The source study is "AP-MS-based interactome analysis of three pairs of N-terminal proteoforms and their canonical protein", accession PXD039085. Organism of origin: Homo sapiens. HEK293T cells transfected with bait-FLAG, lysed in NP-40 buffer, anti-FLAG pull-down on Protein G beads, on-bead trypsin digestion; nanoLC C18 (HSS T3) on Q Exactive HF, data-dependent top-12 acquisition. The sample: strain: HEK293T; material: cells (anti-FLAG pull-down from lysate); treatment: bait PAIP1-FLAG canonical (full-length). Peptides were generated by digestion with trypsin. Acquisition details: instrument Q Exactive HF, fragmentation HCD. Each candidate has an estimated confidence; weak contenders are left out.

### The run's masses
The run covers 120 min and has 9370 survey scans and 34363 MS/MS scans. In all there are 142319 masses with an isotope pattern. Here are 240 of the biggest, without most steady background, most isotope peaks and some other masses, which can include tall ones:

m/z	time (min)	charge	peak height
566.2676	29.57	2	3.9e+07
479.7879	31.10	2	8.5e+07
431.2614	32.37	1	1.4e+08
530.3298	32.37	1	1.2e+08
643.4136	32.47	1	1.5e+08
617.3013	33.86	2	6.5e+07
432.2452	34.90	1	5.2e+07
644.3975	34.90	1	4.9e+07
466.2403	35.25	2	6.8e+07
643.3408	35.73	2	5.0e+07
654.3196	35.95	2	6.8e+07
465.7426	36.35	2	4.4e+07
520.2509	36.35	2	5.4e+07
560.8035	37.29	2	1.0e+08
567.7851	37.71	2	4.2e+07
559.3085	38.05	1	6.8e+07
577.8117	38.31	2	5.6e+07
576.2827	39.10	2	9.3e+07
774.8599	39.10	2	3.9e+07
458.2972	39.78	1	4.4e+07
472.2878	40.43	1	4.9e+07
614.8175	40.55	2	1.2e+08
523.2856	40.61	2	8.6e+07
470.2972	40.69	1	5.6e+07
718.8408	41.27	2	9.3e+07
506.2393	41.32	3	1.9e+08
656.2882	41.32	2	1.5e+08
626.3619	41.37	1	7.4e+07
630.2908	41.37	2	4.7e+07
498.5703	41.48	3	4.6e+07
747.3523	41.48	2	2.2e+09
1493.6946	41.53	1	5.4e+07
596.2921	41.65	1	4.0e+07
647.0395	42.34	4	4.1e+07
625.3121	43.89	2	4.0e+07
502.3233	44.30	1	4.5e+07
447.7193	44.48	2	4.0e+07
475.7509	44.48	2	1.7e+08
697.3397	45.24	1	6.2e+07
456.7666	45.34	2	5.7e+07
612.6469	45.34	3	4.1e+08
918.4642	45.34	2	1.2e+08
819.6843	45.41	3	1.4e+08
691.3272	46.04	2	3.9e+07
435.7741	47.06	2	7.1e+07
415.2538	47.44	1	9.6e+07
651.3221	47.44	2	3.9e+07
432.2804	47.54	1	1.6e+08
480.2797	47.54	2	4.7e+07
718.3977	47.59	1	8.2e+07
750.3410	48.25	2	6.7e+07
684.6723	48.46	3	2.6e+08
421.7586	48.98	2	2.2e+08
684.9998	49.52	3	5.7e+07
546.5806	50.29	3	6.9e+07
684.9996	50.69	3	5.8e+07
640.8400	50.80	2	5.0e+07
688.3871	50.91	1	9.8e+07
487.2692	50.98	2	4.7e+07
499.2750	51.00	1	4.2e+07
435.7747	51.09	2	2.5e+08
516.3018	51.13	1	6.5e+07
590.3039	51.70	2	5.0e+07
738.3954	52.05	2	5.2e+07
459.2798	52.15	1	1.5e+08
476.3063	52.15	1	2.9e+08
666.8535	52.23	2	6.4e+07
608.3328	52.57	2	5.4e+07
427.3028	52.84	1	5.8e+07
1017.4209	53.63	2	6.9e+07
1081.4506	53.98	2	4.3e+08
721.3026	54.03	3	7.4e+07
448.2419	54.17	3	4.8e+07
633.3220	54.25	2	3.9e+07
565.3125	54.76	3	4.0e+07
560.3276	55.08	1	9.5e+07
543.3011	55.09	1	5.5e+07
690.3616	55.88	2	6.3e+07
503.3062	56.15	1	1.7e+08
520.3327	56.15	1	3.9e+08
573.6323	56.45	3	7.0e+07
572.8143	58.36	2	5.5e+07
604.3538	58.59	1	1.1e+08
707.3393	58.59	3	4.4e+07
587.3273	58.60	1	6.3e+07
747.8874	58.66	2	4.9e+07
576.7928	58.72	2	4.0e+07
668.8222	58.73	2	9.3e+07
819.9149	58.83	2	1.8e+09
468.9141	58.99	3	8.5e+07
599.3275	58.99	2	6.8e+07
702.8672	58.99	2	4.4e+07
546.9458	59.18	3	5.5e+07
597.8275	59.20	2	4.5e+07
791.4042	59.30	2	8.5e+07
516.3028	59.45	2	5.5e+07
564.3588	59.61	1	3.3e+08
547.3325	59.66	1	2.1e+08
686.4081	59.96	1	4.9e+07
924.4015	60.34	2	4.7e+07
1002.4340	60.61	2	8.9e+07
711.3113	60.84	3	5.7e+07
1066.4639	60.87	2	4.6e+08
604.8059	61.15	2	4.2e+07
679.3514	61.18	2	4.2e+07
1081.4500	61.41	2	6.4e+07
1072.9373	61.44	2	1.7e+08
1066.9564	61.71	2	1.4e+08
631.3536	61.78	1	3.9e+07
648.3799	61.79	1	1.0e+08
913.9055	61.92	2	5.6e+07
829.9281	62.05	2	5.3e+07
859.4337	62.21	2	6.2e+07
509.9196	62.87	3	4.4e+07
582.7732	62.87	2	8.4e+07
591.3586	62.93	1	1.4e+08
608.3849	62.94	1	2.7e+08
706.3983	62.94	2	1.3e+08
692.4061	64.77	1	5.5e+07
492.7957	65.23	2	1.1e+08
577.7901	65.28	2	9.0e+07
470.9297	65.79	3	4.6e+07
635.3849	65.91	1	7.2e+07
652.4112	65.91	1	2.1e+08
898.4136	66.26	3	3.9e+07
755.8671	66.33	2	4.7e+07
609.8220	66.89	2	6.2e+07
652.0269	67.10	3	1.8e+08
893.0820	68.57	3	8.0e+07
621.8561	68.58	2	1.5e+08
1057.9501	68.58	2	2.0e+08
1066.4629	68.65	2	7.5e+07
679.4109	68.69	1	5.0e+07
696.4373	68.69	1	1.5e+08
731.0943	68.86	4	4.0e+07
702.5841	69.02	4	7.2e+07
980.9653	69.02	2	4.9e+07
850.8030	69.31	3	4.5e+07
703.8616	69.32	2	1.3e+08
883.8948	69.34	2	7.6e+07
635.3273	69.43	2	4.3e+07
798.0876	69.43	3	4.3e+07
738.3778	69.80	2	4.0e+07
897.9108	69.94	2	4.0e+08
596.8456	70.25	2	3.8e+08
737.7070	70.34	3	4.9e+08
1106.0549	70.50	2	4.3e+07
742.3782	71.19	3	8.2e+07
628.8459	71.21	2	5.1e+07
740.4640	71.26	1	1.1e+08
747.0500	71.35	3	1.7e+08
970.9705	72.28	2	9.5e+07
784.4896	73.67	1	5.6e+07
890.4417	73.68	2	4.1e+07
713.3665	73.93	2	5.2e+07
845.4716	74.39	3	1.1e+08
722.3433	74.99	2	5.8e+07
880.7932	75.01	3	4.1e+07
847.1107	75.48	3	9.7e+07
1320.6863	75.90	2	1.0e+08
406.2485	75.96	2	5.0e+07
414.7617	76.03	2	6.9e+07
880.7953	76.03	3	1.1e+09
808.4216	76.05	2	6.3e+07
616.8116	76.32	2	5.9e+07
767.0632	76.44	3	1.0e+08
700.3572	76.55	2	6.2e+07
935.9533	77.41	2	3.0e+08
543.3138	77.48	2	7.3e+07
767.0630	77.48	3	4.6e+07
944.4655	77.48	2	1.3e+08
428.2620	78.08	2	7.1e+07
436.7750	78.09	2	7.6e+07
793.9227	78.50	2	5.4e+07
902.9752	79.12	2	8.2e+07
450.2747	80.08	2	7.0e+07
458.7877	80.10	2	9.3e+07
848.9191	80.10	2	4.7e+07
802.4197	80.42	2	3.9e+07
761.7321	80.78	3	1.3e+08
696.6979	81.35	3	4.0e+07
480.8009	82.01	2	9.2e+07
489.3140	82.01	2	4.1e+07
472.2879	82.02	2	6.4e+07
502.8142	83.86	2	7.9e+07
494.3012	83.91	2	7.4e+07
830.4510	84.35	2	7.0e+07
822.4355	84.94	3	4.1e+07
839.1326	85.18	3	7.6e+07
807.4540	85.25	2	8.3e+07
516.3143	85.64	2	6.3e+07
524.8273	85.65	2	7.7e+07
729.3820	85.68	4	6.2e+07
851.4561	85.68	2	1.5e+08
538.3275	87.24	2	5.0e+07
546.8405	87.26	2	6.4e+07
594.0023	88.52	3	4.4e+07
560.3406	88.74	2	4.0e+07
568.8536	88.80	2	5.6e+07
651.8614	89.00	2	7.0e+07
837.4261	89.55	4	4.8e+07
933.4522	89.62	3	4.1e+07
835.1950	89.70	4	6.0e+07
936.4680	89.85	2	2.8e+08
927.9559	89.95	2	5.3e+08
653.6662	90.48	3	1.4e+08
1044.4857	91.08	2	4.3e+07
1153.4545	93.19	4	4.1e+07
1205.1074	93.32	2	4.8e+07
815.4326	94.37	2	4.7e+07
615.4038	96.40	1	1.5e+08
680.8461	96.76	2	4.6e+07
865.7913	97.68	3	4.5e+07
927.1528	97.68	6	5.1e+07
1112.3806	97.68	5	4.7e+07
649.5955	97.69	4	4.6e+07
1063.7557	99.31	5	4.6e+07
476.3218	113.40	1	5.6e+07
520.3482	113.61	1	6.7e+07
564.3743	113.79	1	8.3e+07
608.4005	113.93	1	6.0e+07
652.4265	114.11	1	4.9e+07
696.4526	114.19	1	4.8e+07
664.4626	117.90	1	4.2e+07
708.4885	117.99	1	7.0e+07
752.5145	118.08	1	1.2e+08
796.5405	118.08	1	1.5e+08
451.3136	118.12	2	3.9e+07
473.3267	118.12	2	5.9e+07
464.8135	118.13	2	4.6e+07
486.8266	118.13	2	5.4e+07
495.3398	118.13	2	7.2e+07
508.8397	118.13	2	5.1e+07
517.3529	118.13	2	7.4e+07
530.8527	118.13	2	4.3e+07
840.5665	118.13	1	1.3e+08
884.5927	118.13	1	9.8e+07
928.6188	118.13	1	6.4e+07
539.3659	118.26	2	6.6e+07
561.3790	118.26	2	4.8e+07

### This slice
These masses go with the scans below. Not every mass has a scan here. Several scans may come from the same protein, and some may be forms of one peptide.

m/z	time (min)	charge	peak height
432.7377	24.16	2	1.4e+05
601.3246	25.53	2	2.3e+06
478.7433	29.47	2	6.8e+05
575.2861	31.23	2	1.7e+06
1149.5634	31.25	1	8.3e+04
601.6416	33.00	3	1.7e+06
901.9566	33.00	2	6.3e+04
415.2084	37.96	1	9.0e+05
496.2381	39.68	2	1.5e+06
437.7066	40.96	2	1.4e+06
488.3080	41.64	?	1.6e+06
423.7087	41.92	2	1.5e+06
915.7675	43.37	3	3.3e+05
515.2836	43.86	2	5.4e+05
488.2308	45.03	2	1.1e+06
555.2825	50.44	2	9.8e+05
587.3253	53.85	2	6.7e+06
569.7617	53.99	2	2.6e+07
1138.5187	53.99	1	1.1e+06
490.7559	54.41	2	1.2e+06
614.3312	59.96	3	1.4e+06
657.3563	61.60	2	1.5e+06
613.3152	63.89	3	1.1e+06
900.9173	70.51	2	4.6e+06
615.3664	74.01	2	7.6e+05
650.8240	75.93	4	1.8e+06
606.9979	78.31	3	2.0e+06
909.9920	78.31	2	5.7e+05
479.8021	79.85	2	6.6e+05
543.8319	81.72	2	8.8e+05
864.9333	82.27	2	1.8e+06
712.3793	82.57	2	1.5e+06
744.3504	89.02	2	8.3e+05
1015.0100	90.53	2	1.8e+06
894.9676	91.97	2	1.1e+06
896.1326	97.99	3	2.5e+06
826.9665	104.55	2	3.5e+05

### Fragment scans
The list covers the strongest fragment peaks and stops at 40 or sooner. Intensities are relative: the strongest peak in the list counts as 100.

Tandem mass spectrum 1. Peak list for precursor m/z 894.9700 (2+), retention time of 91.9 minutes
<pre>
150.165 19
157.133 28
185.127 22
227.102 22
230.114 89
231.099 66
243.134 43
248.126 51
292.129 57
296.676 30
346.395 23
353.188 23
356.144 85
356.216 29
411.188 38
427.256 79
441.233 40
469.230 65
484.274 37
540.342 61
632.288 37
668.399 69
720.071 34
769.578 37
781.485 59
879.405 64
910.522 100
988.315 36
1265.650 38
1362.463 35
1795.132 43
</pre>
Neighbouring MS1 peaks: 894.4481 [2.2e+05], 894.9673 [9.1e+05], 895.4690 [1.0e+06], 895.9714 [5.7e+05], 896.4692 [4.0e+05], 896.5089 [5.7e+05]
Labelled peaks: 910.52 (b8) | 230.11 (y2-H2O) | 356.14 (internal-EPE) | 427.26 (b4) | 668.40 (b6) | 231.10 (y2-NH3) | 469.23 (internal-LEPE) | 879.41 (y7) | 540.34 (b5) | 781.49 (b7) | 292.13 (internal-YQ) | 248.13 (y2) | 243.13 (internal-LE) | 411.19 (y3) | 1265.65 (b11) | 484.27 (internal-LELQ) | 356.22 (internal-LLE) | 157.13 (a2) | 185.13 (b2) | 227.10 (internal-EP)
Candidate sequences:
- ALLELQLEPEELYQT (secure)
Protein: Elongation factor 2 (EEF2, P13639)

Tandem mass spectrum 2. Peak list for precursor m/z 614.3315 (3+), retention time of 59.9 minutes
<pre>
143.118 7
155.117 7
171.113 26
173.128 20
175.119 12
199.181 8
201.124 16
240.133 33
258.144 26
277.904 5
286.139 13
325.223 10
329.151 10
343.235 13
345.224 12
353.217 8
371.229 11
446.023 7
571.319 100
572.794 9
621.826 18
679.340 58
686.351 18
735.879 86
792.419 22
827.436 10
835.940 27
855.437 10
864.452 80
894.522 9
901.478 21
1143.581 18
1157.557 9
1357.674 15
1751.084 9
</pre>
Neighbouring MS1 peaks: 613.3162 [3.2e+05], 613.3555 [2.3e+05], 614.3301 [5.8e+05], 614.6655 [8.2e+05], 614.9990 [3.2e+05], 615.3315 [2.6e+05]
Labelled peaks: 571.32 (y5) | 735.88 (y13++) | 864.45 (y16++) | 679.34 (y12++) | 240.13 (b3-H2O) | 835.94 (y15++) | 171.11 (b2) | 258.14 (b3) | 792.42 (y14++) | 901.48 (y8) | 173.13 (internal-SL-CO) | 686.35 (y6) | 621.83 (y11++) | 1143.58 (y10) | 201.12 (internal-SL) | 1357.67 (y12) | 343.24 (a4) | 345.22 (y3) | 175.12 (y1) | 371.23 (b4) | 827.44 (y15-NH3++) | 855.44 (y16-H2O++) | 353.22 (b4-H2O) | 143.12 (a2)
Candidate sequences:
- IGSLIDVNQSKDPEGLR (secure)
Protein: Protein mago nashi homolog 2 (MAGOHB, Q96A72) (or a close relative)

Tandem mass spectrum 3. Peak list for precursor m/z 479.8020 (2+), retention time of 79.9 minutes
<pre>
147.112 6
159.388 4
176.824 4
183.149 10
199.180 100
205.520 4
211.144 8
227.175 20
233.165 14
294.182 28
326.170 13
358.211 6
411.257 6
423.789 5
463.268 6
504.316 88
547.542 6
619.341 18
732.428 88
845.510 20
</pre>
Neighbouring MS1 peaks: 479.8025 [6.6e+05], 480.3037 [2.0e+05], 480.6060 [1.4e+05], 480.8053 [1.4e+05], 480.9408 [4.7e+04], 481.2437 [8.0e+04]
Labelled peaks: 199.18 (a2) | 504.32 (y4) | 732.43 (y6) | 294.18 (y2) | 227.18 (b2) | 845.51 (y7) | 619.34 (y5) | 326.17 (internal-LDP) | 183.15 (internal-PI-CO) | 211.14 (internal-PI) | 358.21 (internal-PIF) | 147.11 (y1)
Candidate sequences:
- LILDPIFK (secure)
Protein: Elongation factor 2 (EEF2, P13639)

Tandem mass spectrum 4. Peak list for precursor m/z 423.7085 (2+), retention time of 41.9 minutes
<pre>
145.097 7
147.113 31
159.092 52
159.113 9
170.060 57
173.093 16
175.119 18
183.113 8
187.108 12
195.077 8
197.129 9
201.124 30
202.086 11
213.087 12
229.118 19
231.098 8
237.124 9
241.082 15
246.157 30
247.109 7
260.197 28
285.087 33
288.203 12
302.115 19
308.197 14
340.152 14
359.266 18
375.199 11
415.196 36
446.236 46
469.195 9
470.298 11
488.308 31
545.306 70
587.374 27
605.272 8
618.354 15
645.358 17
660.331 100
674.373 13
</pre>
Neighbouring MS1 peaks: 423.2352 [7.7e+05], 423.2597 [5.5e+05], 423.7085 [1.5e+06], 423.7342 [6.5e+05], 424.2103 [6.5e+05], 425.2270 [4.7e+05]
Labelled peaks: 660.33 (y6) | 545.31 (y5) | 159.09 (immonium W) | 446.24 (y4) | 415.20 (parent-NH3++) | 246.16 (y2) | 302.12 (b2) | 175.12 (y1) | 375.20 (y3)
Candidate sequences:
- WDVAEAR (secure)
Protein: Elongation factor 2 (EEF2, P13639)

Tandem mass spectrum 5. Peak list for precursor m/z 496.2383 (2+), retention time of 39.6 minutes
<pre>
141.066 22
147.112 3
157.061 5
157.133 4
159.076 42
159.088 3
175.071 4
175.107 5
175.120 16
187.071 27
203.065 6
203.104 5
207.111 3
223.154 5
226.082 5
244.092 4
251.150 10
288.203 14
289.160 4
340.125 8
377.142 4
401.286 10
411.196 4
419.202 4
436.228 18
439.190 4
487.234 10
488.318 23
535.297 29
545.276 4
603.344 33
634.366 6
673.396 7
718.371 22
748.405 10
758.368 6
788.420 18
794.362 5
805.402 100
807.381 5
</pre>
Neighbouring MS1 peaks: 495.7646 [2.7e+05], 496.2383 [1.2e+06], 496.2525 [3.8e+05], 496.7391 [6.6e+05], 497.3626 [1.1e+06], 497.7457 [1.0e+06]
Labelled peaks: 805.40 (y7) | 159.08 (a2) | 603.34 (y5) | 187.07 (b2) | 488.32 (y4) | 718.37 (y6) | 175.12 (y1) | 288.20 (y2) | 401.29 (y3) | 487.23 (parent-H2O++) | 203.07 (internal-SD) | 175.07 (internal-SD-CO)
Candidate sequences:
- GESDDSILR (secure)
Protein: Small ribosomal subunit protein eS21 (RPS21, P63220)

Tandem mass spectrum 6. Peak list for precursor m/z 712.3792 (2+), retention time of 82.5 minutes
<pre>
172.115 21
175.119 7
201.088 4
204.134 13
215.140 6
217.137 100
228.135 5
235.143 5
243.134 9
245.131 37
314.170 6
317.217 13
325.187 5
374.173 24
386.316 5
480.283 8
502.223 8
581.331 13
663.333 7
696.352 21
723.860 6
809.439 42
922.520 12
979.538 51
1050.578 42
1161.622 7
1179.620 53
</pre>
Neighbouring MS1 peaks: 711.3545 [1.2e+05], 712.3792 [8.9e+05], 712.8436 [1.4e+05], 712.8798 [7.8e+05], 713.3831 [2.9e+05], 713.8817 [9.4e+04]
Labelled peaks: 217.14 (a2) | 1179.62 (y11) | 979.54 (y9) | 809.44 (y7) | 1050.58 (y10) | 245.13 (b2) | 374.17 (b3) | 696.35 (y6) | 581.33 (y5) | 317.22 (y3) | 204.13 (y2) | 922.52 (y8) | 243.13 (internal-LE) | 480.28 (y4) | 1161.62 (y11-H2O) | 314.17 (internal-LEA) | 215.14 (internal-LE-CO) | 201.09 (internal-EA)
Candidate sequences:
- MLEAGILDTYLGK (secure)
Protein: T-complex protein 1 subunit theta (CCT8, P50990)

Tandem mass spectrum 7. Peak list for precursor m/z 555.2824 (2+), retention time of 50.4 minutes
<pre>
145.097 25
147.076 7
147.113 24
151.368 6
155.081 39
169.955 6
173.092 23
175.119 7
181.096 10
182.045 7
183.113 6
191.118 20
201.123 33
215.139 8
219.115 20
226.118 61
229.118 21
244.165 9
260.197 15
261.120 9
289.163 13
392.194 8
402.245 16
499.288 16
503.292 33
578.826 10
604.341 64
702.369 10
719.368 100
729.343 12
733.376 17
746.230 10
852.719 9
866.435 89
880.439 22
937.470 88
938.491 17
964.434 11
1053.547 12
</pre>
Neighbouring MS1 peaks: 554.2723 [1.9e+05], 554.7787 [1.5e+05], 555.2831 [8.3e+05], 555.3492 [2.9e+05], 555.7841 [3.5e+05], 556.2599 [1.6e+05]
Labelled peaks: 719.37 (y7) | 866.44 (y8) | 937.47 (y9) | 604.34 (y6) | 226.12 (b3-H2O) | 155.08 (b2-H2O) | 503.29 (y5) | 145.10 (a2) | 173.09 (b2) | 191.12 (internal-AF-CO) | 219.12 (internal-AF) | 402.25 (y4) | 289.16 (y3) | 215.14 (internal-TL) | 175.12 (y1)
Candidate sequences:
- ATAFDTTLGGR (secure)
Protein: Heat shock 70 kDa protein 4 (HSPA4, P34932)

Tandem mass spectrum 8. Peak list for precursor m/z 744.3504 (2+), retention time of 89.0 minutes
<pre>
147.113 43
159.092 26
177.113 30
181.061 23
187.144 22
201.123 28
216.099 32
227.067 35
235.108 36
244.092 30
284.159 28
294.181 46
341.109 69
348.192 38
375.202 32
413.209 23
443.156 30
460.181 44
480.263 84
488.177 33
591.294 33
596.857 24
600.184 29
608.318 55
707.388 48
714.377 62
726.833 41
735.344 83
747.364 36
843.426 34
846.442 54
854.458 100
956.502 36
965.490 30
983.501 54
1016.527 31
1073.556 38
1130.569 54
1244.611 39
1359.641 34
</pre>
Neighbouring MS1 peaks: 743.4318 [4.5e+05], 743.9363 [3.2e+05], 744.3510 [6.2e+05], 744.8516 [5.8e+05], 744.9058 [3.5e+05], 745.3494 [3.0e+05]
Labelled peaks: 854.46 (y6) | 480.26 (y3) | 735.34 (parent-H2O++) | 341.11 (b3-NH3) | 608.32 (y4) | 1130.57 (y8) | 983.50 (y7) | 707.39 (y5) | 294.18 (y2) | 147.11 (y1) | 1244.61 (y9) | 227.07 (b2-NH3) | 1359.64 (y10) | 488.18 (b4-NH3) | 591.29 (y4-NH3) | 375.20 (internal-FVQ) | 216.10 (a2) | 965.49 (y7-H2O) | 244.09 (b2) | 159.09 (immonium W)
Candidate sequences:
- QDNFEFVQWFK (secure)
Protein: Microtubule-associated protein RP/EB family member 1 (MAPRE1, Q15691)

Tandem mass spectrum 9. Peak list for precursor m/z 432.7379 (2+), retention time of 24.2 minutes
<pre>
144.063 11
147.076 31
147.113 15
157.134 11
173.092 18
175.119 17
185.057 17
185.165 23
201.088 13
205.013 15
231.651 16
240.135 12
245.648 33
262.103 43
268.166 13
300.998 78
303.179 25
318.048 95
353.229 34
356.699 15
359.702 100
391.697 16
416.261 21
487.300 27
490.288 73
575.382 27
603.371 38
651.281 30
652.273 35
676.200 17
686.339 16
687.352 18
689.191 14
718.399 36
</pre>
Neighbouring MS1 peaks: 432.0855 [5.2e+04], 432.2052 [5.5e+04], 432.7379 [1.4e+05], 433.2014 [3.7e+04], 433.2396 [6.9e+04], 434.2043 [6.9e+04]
Labelled peaks: 359.70 (b6++) | 490.29 (b4) | 262.10 (y2) | 603.37 (b5) | 718.40 (b6) | 353.23 (b3) | 245.65 (b4++) | 147.08 (y1)
Candidate sequences:
- RPVHLDQ (probable)
Protein: 5'-3' exoribonuclease 2 (XRN2, Q9H0D6)

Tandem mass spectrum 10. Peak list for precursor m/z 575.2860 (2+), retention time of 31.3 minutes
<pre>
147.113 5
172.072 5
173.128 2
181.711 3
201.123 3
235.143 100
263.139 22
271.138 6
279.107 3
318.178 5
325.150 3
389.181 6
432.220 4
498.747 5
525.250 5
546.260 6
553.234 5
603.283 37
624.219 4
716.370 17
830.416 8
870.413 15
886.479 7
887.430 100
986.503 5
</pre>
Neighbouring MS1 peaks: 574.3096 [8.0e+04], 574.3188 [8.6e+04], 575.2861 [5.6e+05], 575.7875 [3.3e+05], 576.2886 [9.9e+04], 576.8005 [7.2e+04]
Labelled peaks: 887.43 (y9) | 235.14 (a2) | 603.28 (y6) | 263.14 (b2) | 716.37 (y7) | 870.41 (y9-NH3) | 830.42 (y8) | 271.14 (internal-VGN) | 546.26 (y5) | 986.50 (y10) | 318.18 (y3) | 147.11 (y1) | 172.07 (internal-GN) | 432.22 (y4)
Candidate sequences:
- YVGNLGNNGNK (secure)
Protein: Serine/arginine-rich splicing factor 3 (SRSF3, P84103)

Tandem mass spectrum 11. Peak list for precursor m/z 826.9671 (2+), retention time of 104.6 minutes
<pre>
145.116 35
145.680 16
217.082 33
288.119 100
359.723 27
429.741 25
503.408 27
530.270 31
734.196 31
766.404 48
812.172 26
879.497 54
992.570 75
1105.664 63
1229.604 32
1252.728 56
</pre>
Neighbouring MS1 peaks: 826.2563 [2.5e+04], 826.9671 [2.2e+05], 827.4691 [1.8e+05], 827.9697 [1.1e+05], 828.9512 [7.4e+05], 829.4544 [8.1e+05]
Labelled peaks: 288.12 (b3) | 992.57 (y9) | 1105.66 (y10) | 1252.73 (y11) | 879.50 (y8) | 766.40 (y7) | 217.08 (b2) | 530.27 (b5-H2O)
Candidate sequences:
- SEALFLLLSNFTGLK (secure)
Protein: Prolyl 3-hydroxylase OGFOD1 (OGFOD1, Q8N543)

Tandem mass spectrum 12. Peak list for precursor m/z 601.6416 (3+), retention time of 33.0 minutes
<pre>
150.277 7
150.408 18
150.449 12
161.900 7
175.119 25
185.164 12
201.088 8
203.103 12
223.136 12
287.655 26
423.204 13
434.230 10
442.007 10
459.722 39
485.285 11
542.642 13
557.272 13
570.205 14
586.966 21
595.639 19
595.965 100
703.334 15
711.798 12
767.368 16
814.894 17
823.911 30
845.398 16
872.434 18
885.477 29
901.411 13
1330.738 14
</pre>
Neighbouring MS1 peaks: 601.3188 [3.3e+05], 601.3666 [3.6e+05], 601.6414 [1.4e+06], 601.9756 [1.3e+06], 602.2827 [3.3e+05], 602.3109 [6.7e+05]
Labelled peaks: 595.97 (parent-NH3+++) | 459.72 (y7++) | 823.91 (y14++) | 885.48 (b8) | 287.66 (y4++) | 175.12 (y1) | 595.64 (parent-H2O+++) | 814.89 (b14++) | 767.37 (y13++) | 703.33 (y5) | 901.41 (y7-NH3) | 557.27 (y4-NH3) | 223.14 (y3++) | 485.29 (b4) | 434.23 (b8-H2O++)
Candidate sequences:
- RLQSIGTENTEENRR (secure)
Protein: Fructose-bisphosphate aldolase A (ALDOA, P04075)

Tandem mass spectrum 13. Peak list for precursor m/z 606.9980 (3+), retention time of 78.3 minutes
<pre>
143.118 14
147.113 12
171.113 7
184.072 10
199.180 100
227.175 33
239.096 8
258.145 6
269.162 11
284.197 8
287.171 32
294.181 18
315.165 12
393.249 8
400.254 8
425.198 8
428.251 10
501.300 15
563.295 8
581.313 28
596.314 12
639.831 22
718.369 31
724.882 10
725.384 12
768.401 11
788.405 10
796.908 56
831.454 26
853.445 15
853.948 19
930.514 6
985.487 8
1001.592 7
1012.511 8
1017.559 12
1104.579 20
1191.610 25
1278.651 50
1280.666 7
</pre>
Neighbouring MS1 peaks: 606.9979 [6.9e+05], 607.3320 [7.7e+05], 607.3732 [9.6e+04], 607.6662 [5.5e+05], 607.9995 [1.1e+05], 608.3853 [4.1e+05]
Labelled peaks: 199.18 (a2) | 796.91 (y16++) | 1278.65 (y12) | 227.18 (b2) | 718.37 (y6) | 581.31 (y5) | 831.45 (y7) | 1191.61 (y11) | 639.83 (y12++) | 1104.58 (y10) | 853.95 (y17++ 13C) | 294.18 (y2) | 853.45 (y17++) | 143.12 (internal-LG-CO) | 1017.56 (y9) | 725.38 (y14++ 13C) | 596.31 (y11++) | 147.11 (y1) | 315.17 (internal-LGSG) | 768.40 (y15++) | 788.41 (y16-NH3++) | 724.88 (y14++) | 428.25 (b5) | 400.25 (a5) | 393.25 (y3) | 425.20 (internal-HGMV) | 284.20 (b3) | 171.11 (internal-LG) | 258.15 (internal-LGS) | 930.51 (y8)
Candidate sequences:
- ILGSGISSSSVLHGMVFK (secure)
Protein: T-complex protein 1 subunit theta (CCT8, P50990)

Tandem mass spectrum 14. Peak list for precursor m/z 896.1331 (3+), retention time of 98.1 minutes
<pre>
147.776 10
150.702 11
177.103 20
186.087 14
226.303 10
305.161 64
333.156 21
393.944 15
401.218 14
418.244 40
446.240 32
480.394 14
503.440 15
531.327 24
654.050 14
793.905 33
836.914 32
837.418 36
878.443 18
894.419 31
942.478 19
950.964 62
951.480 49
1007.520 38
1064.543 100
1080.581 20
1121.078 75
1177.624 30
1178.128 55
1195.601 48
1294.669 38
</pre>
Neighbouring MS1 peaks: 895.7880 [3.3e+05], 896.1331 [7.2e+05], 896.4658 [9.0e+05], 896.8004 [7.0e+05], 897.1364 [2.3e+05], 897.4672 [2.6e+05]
Labelled peaks: 1064.54 (y20++) | 1121.08 (y21++) | 305.16 (a4) | 950.96 (y18++) | 1178.13 (y22++ 13C) | 1195.60 (y11) | 418.24 (a5) | 1294.67 (y12) | 1007.52 (y19++) | 837.42 (y16++ 13C) | 836.91 (y16++) | 446.24 (b5) | 894.42 (y17++) | 1177.62 (y22++) | 531.33 (y5) | 333.16 (b4) | 1080.58 (y10) | 942.48 (y18-NH3++) | 186.09 (b3)
Candidate sequences:
- GAGFLINLIDSPGHVDFSSEVTAALR (probable)
Protein: Elongation factor 2 (EEF2, P13639)

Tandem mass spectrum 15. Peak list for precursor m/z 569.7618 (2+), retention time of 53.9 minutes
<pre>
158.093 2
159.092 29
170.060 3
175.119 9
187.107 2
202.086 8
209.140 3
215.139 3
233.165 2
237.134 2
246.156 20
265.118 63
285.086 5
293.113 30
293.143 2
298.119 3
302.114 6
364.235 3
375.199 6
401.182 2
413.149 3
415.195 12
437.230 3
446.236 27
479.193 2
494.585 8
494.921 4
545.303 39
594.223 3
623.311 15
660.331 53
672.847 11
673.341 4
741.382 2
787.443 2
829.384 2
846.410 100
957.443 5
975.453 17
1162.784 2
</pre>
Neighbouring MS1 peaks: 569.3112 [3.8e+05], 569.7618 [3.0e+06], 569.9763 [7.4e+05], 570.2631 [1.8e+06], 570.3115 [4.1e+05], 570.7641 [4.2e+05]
Against scan 4, this peptide measures about 292.11 Da heavier. The peaks in common include scan 4's y1, y2, y3, y4, y5 and y6. Moved by the same mass: scan 4's b2 to 594.22 (b4 here).
Labelled peaks: 846.41 (y7) | 265.12 (a2) | 660.33 (y6) | 545.30 (y5) | 293.11 (b2) | 159.09 (immonium W) | 446.24 (y4) | 246.16 (y2) | 975.45 (y8) | 415.20 (y7-NH3++) | 175.12 (y1) | 302.11 (internal-WD) | 375.20 (y3) | 957.44 (y8-H2O) | 594.22 (b4) | 829.38 (y7-NH3) | 401.18 (internal-WDV) | 479.19 (b3) | 158.09 (y1-NH3)
Candidate sequences:
- YEWDVAEAR (secure)
Protein: Elongation factor 2 (EEF2, P13639)

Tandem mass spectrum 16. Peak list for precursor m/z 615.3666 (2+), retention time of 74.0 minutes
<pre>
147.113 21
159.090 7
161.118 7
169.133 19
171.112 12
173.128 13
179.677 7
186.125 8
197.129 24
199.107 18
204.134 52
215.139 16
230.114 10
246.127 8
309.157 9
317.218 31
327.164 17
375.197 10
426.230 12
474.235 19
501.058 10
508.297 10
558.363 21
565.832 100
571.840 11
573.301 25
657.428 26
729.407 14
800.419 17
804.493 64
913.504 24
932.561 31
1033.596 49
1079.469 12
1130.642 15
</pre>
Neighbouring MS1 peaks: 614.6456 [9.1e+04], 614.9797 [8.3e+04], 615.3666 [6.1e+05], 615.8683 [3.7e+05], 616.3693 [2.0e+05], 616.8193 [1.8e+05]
Labelled peaks: 565.83 (y11++) | 804.49 (y8) | 204.13 (y2) | 1033.60 (y10) | 932.56 (y9) | 317.22 (y3) | 657.43 (y7) | 573.30 (b5) | 913.50 (b9) | 197.13 (b2) | 558.36 (y6) | 147.11 (y1) | 169.13 (a2) | 474.24 (internal-PTQF) | 199.11 (internal-PT) | 800.42 (b8) | 327.16 (internal-PTQ) | 1130.64 (y11) | 729.41 (b7) | 426.23 (b4) | 171.11 (internal-IG) | 508.30 (y10-H2O++) | 230.11 (internal-TQ) | 309.16 (internal-PTQ-H2O) | 186.13 (y2-H2O)
Candidate sequences:
- VPTQFVGAIIGK (secure)
Protein: Insulin-like growth factor 2 mRNA-binding protein 3 (IGF2BP3, O00425) (or a close relative)

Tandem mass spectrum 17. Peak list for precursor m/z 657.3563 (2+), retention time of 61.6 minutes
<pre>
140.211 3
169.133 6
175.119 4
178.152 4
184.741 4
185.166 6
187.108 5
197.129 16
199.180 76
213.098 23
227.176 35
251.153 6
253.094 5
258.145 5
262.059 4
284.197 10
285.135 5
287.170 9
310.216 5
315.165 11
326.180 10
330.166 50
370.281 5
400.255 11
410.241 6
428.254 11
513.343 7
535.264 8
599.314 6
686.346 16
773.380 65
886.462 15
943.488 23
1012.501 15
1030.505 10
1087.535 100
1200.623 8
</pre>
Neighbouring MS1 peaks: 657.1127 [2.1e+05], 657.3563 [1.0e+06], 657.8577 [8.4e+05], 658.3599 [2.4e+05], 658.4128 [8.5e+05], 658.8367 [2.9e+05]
Relative to scan 13, this peptide measures about 505.27 Da lighter. The peaks in common include that scan's b2, b3 and b5. Shifted by that mass: that scan's y6 to 213.10 (y2 here), y7 to 326.18 (y3 here), y10 to 599.31 (y6 here), y11 to 686.35 (y7 here), y12 to 773.38 (y8 here).
Labelled peaks: 1087.54 (y12) | 199.18 (a2) | 773.38 (y8) | 227.18 (b2) | 943.49 (y10) | 213.10 (y2) | 686.35 (y7) | 886.46 (y9) | 1012.50 (y11-H2O) | 315.17 (internal-LGSG) | 400.26 (a5) | 428.25 (b5) | 326.18 (y3) | 284.20 (b3) | 1030.51 (y11) | 1200.62 (y13) | 535.26 (y12-H2O++) | 410.24 (b5-H2O) | 599.31 (y6) | 258.15 (internal-LGS) | 187.11 (internal-SV)
Candidate sequences:
- ILGSGISSSSVLHG (secure)
Protein: T-complex protein 1 subunit theta (CCT8, P50990)

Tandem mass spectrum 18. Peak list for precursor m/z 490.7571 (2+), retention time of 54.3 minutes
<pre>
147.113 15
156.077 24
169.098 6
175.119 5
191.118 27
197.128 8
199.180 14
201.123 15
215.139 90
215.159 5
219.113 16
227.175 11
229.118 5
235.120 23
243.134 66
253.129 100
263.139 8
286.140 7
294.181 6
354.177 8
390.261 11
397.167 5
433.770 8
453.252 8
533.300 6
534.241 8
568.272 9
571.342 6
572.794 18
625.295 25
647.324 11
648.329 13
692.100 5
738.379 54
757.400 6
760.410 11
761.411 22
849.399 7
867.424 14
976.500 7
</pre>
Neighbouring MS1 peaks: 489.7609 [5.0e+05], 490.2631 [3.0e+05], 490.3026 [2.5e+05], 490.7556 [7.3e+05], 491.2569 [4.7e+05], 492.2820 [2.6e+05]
Labelled peaks: 253.13 (y2) | 215.14 (a2) | 243.13 (b2) | 738.38 (y7) | 625.30 (y6) | 156.08 (y1) | 235.12 (y2-H2O) | 201.12 (internal-VT) | 867.42 (y8) | 568.27 (y5) | 354.18 (y3) | 286.14 (internal-LGD)
Candidate sequences:
- IELGDVTPH (secure)
Protein: N-alpha-acetyltransferase 50 (NAA50, Q9GZZ1)

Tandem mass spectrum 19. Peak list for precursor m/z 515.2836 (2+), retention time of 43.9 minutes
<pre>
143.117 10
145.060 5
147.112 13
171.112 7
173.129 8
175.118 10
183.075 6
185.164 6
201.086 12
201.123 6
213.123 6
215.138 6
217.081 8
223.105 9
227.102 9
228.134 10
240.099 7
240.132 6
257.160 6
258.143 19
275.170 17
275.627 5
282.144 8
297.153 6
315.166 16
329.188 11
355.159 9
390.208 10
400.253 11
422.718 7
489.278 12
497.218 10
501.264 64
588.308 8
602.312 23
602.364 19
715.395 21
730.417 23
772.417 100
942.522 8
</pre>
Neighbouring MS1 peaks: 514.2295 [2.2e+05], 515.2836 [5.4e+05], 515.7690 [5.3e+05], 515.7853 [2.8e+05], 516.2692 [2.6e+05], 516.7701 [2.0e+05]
Labelled peaks: 772.42 (y7) | 501.26 (y4) | 602.31 (y5) | 715.40 (y6) | 258.14 (b3) | 275.17 (y2) | 315.17 (b4) | 147.11 (y1) | 228.13 (internal-GLG) | 143.12 (internal-GL-CO) | 355.16 (internal-PEQ) | 227.10 (internal-PE) | 942.52 (y9) | 171.11 (internal-GL) | 240.13 (b3-H2O) | 297.15 (b4-H2O) | 257.16 (y2-H2O) | 215.14 (internal-LT) | 145.06 (b2)
Candidate sequences:
- SGLGLTPEQK (secure)
Protein: Apoptosis-inducing factor 1, mitochondrial (AIFM1, O95831)

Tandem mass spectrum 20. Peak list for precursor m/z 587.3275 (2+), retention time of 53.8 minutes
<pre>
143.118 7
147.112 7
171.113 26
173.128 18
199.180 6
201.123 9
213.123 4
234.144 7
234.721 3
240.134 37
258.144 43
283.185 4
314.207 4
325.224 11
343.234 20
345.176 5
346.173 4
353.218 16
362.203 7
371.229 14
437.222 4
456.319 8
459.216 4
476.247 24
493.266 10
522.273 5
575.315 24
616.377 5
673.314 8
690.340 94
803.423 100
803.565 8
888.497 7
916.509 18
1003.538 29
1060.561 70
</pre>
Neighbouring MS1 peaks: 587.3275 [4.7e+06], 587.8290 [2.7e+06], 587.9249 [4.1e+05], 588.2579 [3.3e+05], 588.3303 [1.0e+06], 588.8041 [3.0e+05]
Compared with scan 2, the neutral mass is about 667.33 Da lighter. Recurring here: that scan's b2, b3 and b4. Moved by the same mass: scan 2's y8 to 234.14 (y2 here), y10 to 476.25 (y4 here), y12 to 690.34 (y6 here).
Labelled peaks: 803.42 (y7) | 690.34 (y6) | 1060.56 (y10) | 258.14 (b3) | 240.13 (b3-H2O) | 1003.54 (y9) | 171.11 (b2) | 575.32 (y5) | 476.25 (y4) | 343.23 (a4) | 173.13 (internal-SL-CO) | 916.51 (y8) | 353.22 (b4-H2O) | 371.23 (b4) | 493.27 (y9-H2O++) | 201.12 (internal-SL) | 673.31 (y6-NH3) | 147.11 (y1) | 234.14 (y2) | 143.12 (a2) | 362.20 (y3) | 522.27 (y10-NH3++) | 345.18 (y3-NH3) | 459.22 (y4-NH3) | 314.21 (internal-SLI)
Candidate sequences:
- IGSLIDVNQSK (secure)
Protein: Protein mago nashi homolog 2 (MAGOHB, Q96A72) (or a close relative)

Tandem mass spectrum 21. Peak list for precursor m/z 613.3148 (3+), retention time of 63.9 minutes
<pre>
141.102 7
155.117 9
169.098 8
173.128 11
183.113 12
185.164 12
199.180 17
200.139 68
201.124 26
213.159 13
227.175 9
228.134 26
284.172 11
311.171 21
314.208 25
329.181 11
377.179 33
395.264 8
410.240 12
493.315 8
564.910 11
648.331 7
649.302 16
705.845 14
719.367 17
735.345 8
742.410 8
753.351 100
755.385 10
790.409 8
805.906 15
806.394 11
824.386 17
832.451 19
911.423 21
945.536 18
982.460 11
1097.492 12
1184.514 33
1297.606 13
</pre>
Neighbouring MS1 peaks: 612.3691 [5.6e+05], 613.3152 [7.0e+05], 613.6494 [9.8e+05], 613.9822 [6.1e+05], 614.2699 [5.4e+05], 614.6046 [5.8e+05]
Labelled peaks: 753.35 (y7) | 200.14 (a2) | 377.18 (y7++) | 1184.51 (y12) | 201.12 (internal-TV) | 228.13 (b2) | 314.21 (internal-LTV) | 311.17 (b3-H2O) | 911.42 (y9) | 199.18 (internal-IL-CO) | 824.39 (y8) | 649.30 (y13++) | 805.91 (y16++) | 705.85 (y14++) | 1297.61 (y13) | 213.16 (internal-VI) | 185.16 (internal-VI-CO) | 410.24 (b4-H2O) | 183.11 (internal-TV-H2O) | 1097.49 (y11) | 982.46 (y10) | 329.18 (b3) | 173.13 (internal-TV-CO) | 284.17 (y2) | 755.39 (y15++) | 227.18 (internal-IL) | 735.35 (y7-H2O)
Candidate sequences:
- NLTVILSDASAPGEGEHK (secure)
Protein: 5'-3' exoribonuclease 2 (XRN2, Q9H0D6)
Further peaks fit a co-eluting peptide: APILIATDVASR (2+), giving 169.10 (b2) | 395.26 (b4) | 648.33 (y6) | 719.37 (y7) | 832.45 (y8) | 945.54 (y9)

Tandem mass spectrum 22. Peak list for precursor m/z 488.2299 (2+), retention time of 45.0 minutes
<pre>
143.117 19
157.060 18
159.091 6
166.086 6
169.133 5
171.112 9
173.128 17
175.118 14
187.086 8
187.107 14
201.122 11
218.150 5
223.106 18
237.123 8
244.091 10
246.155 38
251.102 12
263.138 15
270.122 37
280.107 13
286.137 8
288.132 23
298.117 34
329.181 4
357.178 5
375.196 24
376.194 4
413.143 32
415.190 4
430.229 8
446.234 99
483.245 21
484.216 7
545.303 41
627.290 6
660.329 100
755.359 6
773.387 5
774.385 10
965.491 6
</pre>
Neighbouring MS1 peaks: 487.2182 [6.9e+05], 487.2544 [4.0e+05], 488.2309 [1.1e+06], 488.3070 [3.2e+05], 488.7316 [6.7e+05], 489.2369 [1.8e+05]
Against scan 4, this peptide measures about 129.04 Da heavier. Shared peaks include that scan's y1, y2, y3, y4, y5 and y6.
Labelled peaks: 660.33 (y6) | 446.23 (y4) | 545.30 (y5) | 246.16 (y2) | 298.12 (b2-H2O) | 413.14 (b3-H2O) | 375.20 (y3) | 288.13 (a2) | 143.12 (internal-VA-CO) | 175.12 (y1) | 171.11 (internal-VA) | 286.14 (internal-DVA) | 159.09 (immonium W) | 415.19 (y7-NH3++)
Candidate sequences:
- EWDVAEAR (secure)
Protein: Elongation factor 2 (EEF2, P13639)

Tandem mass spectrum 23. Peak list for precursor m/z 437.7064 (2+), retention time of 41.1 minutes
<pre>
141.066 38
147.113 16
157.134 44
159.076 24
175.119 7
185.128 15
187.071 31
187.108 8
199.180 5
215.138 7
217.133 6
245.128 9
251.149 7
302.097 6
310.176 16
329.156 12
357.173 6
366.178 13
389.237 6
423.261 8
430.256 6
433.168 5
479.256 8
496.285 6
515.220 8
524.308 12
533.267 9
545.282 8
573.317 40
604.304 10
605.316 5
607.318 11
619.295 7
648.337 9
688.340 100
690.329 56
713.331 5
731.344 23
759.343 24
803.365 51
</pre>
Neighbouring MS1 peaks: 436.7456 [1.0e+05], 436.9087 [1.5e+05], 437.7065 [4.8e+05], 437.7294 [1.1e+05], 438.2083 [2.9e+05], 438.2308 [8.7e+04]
Labelled peaks: 688.34 (y6) | 803.37 (y7) | 573.32 (y5) | 187.07 (b2) | 759.34 (b7) | 159.08 (a2) | 731.34 (a7) | 329.16 (internal-DGR) | 245.13 (y2-H2O) | 515.22 (b5) | 302.10 (b3)
Candidate sequences:
- ADDGRPFP (secure)
Protein: Fructose-bisphosphate aldolase A (ALDOA, P04075)

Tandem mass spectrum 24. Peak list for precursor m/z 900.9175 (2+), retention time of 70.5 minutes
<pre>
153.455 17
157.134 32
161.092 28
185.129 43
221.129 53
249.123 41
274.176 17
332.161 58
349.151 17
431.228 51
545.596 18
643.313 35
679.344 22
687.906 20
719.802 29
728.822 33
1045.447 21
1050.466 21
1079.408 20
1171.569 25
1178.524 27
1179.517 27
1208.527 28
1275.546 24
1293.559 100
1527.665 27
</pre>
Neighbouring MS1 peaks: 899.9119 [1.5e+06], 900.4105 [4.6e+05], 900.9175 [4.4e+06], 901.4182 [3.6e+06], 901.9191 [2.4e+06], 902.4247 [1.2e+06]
Labelled peaks: no ion series assigned
Candidate sequences: unassigned

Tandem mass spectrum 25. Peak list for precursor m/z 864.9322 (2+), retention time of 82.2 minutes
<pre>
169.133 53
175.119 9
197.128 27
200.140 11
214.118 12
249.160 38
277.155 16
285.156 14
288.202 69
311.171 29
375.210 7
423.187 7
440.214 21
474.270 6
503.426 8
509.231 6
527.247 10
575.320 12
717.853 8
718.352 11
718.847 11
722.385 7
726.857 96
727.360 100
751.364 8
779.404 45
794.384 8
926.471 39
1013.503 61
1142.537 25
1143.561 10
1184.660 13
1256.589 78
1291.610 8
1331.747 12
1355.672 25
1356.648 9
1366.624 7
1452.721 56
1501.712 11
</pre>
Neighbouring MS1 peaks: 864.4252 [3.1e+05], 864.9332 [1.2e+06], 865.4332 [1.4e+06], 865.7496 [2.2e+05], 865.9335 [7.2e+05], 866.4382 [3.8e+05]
Labelled peaks: 727.36 (y13++ 13C) | 726.86 (y13++) | 1256.59 (y11) | 288.20 (y2) | 1013.50 (y9) | 1452.72 (y13) | 169.13 (internal-PV-CO) | 779.40 (y7) | 926.47 (y8) | 249.16 (a2) | 311.17 (internal-PVN) | 197.13 (internal-PV) | 1142.54 (y10) | 1355.67 (y12) | 440.21 (internal-PVNE) | 277.16 (b2) | 214.12 (internal-VN) | 575.32 (y5) | 718.85 (y13-NH3++ 13C) | 718.35 (y13-NH3++) | 527.25 (internal-PVNES) | 175.12 (y1) | 717.85 (y13-H2O++) | 722.39 (y6) | 474.27 (y4)
Candidate sequences:
- YLPVNESFGFTADLR (secure)
Protein: Elongation factor 2 (EEF2, P13639)

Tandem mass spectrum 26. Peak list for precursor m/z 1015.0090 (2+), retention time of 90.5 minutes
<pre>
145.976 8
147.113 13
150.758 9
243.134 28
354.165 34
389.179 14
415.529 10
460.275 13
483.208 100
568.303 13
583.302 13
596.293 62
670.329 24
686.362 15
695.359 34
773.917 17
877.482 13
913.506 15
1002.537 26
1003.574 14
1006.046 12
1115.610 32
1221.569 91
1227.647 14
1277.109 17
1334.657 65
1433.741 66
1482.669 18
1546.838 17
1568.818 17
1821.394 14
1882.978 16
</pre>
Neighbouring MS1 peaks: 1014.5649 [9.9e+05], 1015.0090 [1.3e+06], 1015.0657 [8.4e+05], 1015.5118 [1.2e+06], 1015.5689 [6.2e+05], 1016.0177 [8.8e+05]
Labelled peaks: 483.21 (b4) | 1221.57 (y11) | 1433.74 (y13) | 1334.66 (y12) | 596.29 (b5) | 695.36 (b6) | 354.17 (b3) | 243.13 (internal-EL) | 670.33 (y6) | 773.92 (y14++) | 583.30 (y5) | 147.11 (y1)
Candidate sequences:
- [-17.0265]-QELEIVIGDEHISFTTSK (probable)
Protein: Protein mago nashi homolog 2 (MAGOHB, Q96A72) (or a close relative)

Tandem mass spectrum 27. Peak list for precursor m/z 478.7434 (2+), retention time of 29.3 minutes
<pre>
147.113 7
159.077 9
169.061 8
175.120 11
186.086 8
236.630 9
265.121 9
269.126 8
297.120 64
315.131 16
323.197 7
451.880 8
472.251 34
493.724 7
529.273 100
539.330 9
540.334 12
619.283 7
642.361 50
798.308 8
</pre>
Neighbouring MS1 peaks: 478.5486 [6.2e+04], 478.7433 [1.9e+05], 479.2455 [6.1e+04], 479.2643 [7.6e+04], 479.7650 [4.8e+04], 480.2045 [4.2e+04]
Labelled peaks: 529.27 (y5) | 297.12 (b3-H2O) | 642.36 (y6) | 472.25 (y4) | 315.13 (b3) | 175.12 (y1) | 159.08 (a2) | 236.63 (y4++) | 186.09 (internal-GQ) | 169.06 (b2-H2O)
Candidate sequences:
- EGQLGPAER (secure)
Protein: Elongation factor 2 (EEF2, P13639)

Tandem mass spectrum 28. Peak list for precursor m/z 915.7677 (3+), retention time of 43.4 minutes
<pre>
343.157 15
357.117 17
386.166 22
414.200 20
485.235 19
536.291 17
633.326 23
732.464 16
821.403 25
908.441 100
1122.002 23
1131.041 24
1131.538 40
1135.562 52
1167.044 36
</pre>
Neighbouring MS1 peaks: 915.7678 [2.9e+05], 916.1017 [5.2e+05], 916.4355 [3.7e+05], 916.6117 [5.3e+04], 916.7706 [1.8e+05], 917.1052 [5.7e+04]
Labelled peaks: 908.44 (y9) | 1135.56 (y12) | 1131.54 (y23++ 13C) | 821.40 (y8) | 1131.04 (y23++) | 633.33 (y6) | 386.17 (internal-NEAA) | 414.20 (b4) | 485.24 (b5) | 343.16 (b3)
Candidate sequences:
- VNEAAPEKPQDDSGTAGGISSTSASVNR (probable)
Protein: E3 ubiquitin-protein ligase UBR4 (UBR4, Q5T4S7)

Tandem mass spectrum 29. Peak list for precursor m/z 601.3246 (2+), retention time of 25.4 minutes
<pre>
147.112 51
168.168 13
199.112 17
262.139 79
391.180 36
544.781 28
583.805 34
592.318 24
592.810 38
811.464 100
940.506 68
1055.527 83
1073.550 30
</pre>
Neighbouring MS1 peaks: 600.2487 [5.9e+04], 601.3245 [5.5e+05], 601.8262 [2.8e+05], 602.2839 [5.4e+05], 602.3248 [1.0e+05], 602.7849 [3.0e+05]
Labelled peaks: no ion series assigned
Candidate sequences: no reliable match

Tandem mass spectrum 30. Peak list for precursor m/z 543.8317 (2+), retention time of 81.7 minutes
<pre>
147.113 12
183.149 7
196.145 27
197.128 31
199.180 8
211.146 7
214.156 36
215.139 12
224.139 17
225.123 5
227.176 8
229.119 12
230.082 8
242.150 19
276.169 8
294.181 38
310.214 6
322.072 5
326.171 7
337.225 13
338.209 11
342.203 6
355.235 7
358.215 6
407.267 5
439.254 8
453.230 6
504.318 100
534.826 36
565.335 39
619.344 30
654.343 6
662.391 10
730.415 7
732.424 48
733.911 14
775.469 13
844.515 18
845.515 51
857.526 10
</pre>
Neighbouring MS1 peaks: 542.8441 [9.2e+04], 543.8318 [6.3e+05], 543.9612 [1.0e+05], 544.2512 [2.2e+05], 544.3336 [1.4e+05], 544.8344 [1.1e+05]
Against scan 3, the neutral mass is about 128.06 Da heavier. Shared peaks include scan 3's y1, y2, y4, y5, y6 and y7. Moved by the same mass: that scan's b2 to 355.24 (b3 here).
Labelled peaks: 504.32 (y4) | 845.52 (y7) | 732.42 (y6) | 565.34 (b5-H2O) | 294.18 (y2) | 534.83 (parent-H2O++) | 214.16 (a2) | 619.34 (y5) | 242.15 (b2) | 224.14 (b2-H2O) | 337.23 (b3-H2O) | 775.47 (b7-H2O) | 147.11 (y1) | 229.12 (internal-LD) | 338.21 (b3-NH3) | 662.39 (b6-H2O) | 439.25 (internal-ILDP) | 227.18 (internal-LI) | 199.18 (internal-LI-CO) | 276.17 (y2-H2O) | 326.17 (internal-LDP) | 183.15 (internal-PI-CO) | 211.15 (internal-PI) | 355.24 (b3) | 342.20 (internal-ILD) | 358.22 (internal-PIF) | 407.27 (y3) | 225.12 (b2-NH3)
Candidate sequences:
- QLILDPIFK (secure)
Protein: Elongation factor 2 (EEF2, P13639)

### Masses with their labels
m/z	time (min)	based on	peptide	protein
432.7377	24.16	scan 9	RPVHLDQ	XRN2
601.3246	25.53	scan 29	not assigned	-
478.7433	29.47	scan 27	EGQLGPAER	EEF2
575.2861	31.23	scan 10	YVGNLGNNGNK	SRSF3
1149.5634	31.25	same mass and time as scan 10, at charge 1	YVGNLGNNGNK	SRSF3
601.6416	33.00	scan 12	RLQSIGTENTEENRR	ALDOA
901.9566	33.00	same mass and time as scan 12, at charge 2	RLQSIGTENTEENRR	ALDOA
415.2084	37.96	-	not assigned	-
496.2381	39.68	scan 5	GESDDSILR	RPS21
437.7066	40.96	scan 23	ADDGRPFP	ALDOA
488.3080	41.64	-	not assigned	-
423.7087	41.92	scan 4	WDVAEAR	EEF2
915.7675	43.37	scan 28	VNEAAPEKPQDDSGTAGGISSTSASVNR	UBR4
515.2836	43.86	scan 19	SGLGLTPEQK	AIFM1
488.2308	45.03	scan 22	EWDVAEAR	EEF2
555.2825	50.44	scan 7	ATAFDTTLGGR	HSPA4
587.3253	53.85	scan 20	IGSLIDVNQSK	MAGOHB (or a close relative)
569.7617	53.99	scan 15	YEWDVAEAR	EEF2
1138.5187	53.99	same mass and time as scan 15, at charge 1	YEWDVAEAR	EEF2
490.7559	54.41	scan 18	IELGDVTPH	NAA50
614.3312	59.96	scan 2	IGSLIDVNQSKDPEGLR	MAGOHB (or a close relative)
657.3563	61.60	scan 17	ILGSGISSSSVLHG	CCT8
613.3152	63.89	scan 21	NLTVILSDASAPGEGEHK	XRN2
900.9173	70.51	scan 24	not assigned	-
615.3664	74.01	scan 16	VPTQFVGAIIGK	IGF2BP3 (or a close relative)
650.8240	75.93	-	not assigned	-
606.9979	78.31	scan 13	ILGSGISSSSVLHGMVFK	CCT8
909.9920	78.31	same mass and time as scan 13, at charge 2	ILGSGISSSSVLHGMVFK	CCT8
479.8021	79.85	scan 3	LILDPIFK	EEF2
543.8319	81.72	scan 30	QLILDPIFK	EEF2
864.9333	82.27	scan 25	YLPVNESFGFTADLR	EEF2
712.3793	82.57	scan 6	MLEAGILDTYLGK	CCT8
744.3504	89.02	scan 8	QDNFEFVQWFK	MAPRE1
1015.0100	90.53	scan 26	[-17.0265]-QELEIVIGDEHISFTTSK	MAGOHB (or a close relative)
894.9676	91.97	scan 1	ALLELQLEPEELYQT	EEF2
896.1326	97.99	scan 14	GAGFLINLIDSPGHVDFSSEVTAALR	EEF2
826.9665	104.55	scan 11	SEALFLLLSNFTGLK	OGFOD1

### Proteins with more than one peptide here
- Scans 1, 3, 4, 14, 15, 22, 25, 27 and 30: 9 peptides of Elongation factor 2 (EEF2, P13639). These scans cover residues 95-120, 163-177, 241-249, 291-299, 639-647 and 787-801 of its 858 residues.
- Scans 2, 20 and 26: 3 peptides of Protein mago nashi homolog 2 (MAGOHB, Q96A72). These scans cover residues 88-122 of its 148 residues. Each could also come from a close relative.
- Scans 6, 13 and 17: 3 peptides of T-complex protein 1 subunit theta (CCT8, P50990). These scans cover residues 207-224 and 492-504 of its 548 residues.
- Scans 9 and 21: 2 peptides of 5'-3' exoribonuclease 2 (XRN2, Q9H0D6). These scans cover residues 190-207 and 806-812 of its 950 residues.
- Scans 12 and 23: 2 peptides of Fructose-bisphosphate aldolase A (ALDOA, P04075). These scans cover residues 43-57 and 88-95 of its 364 residues.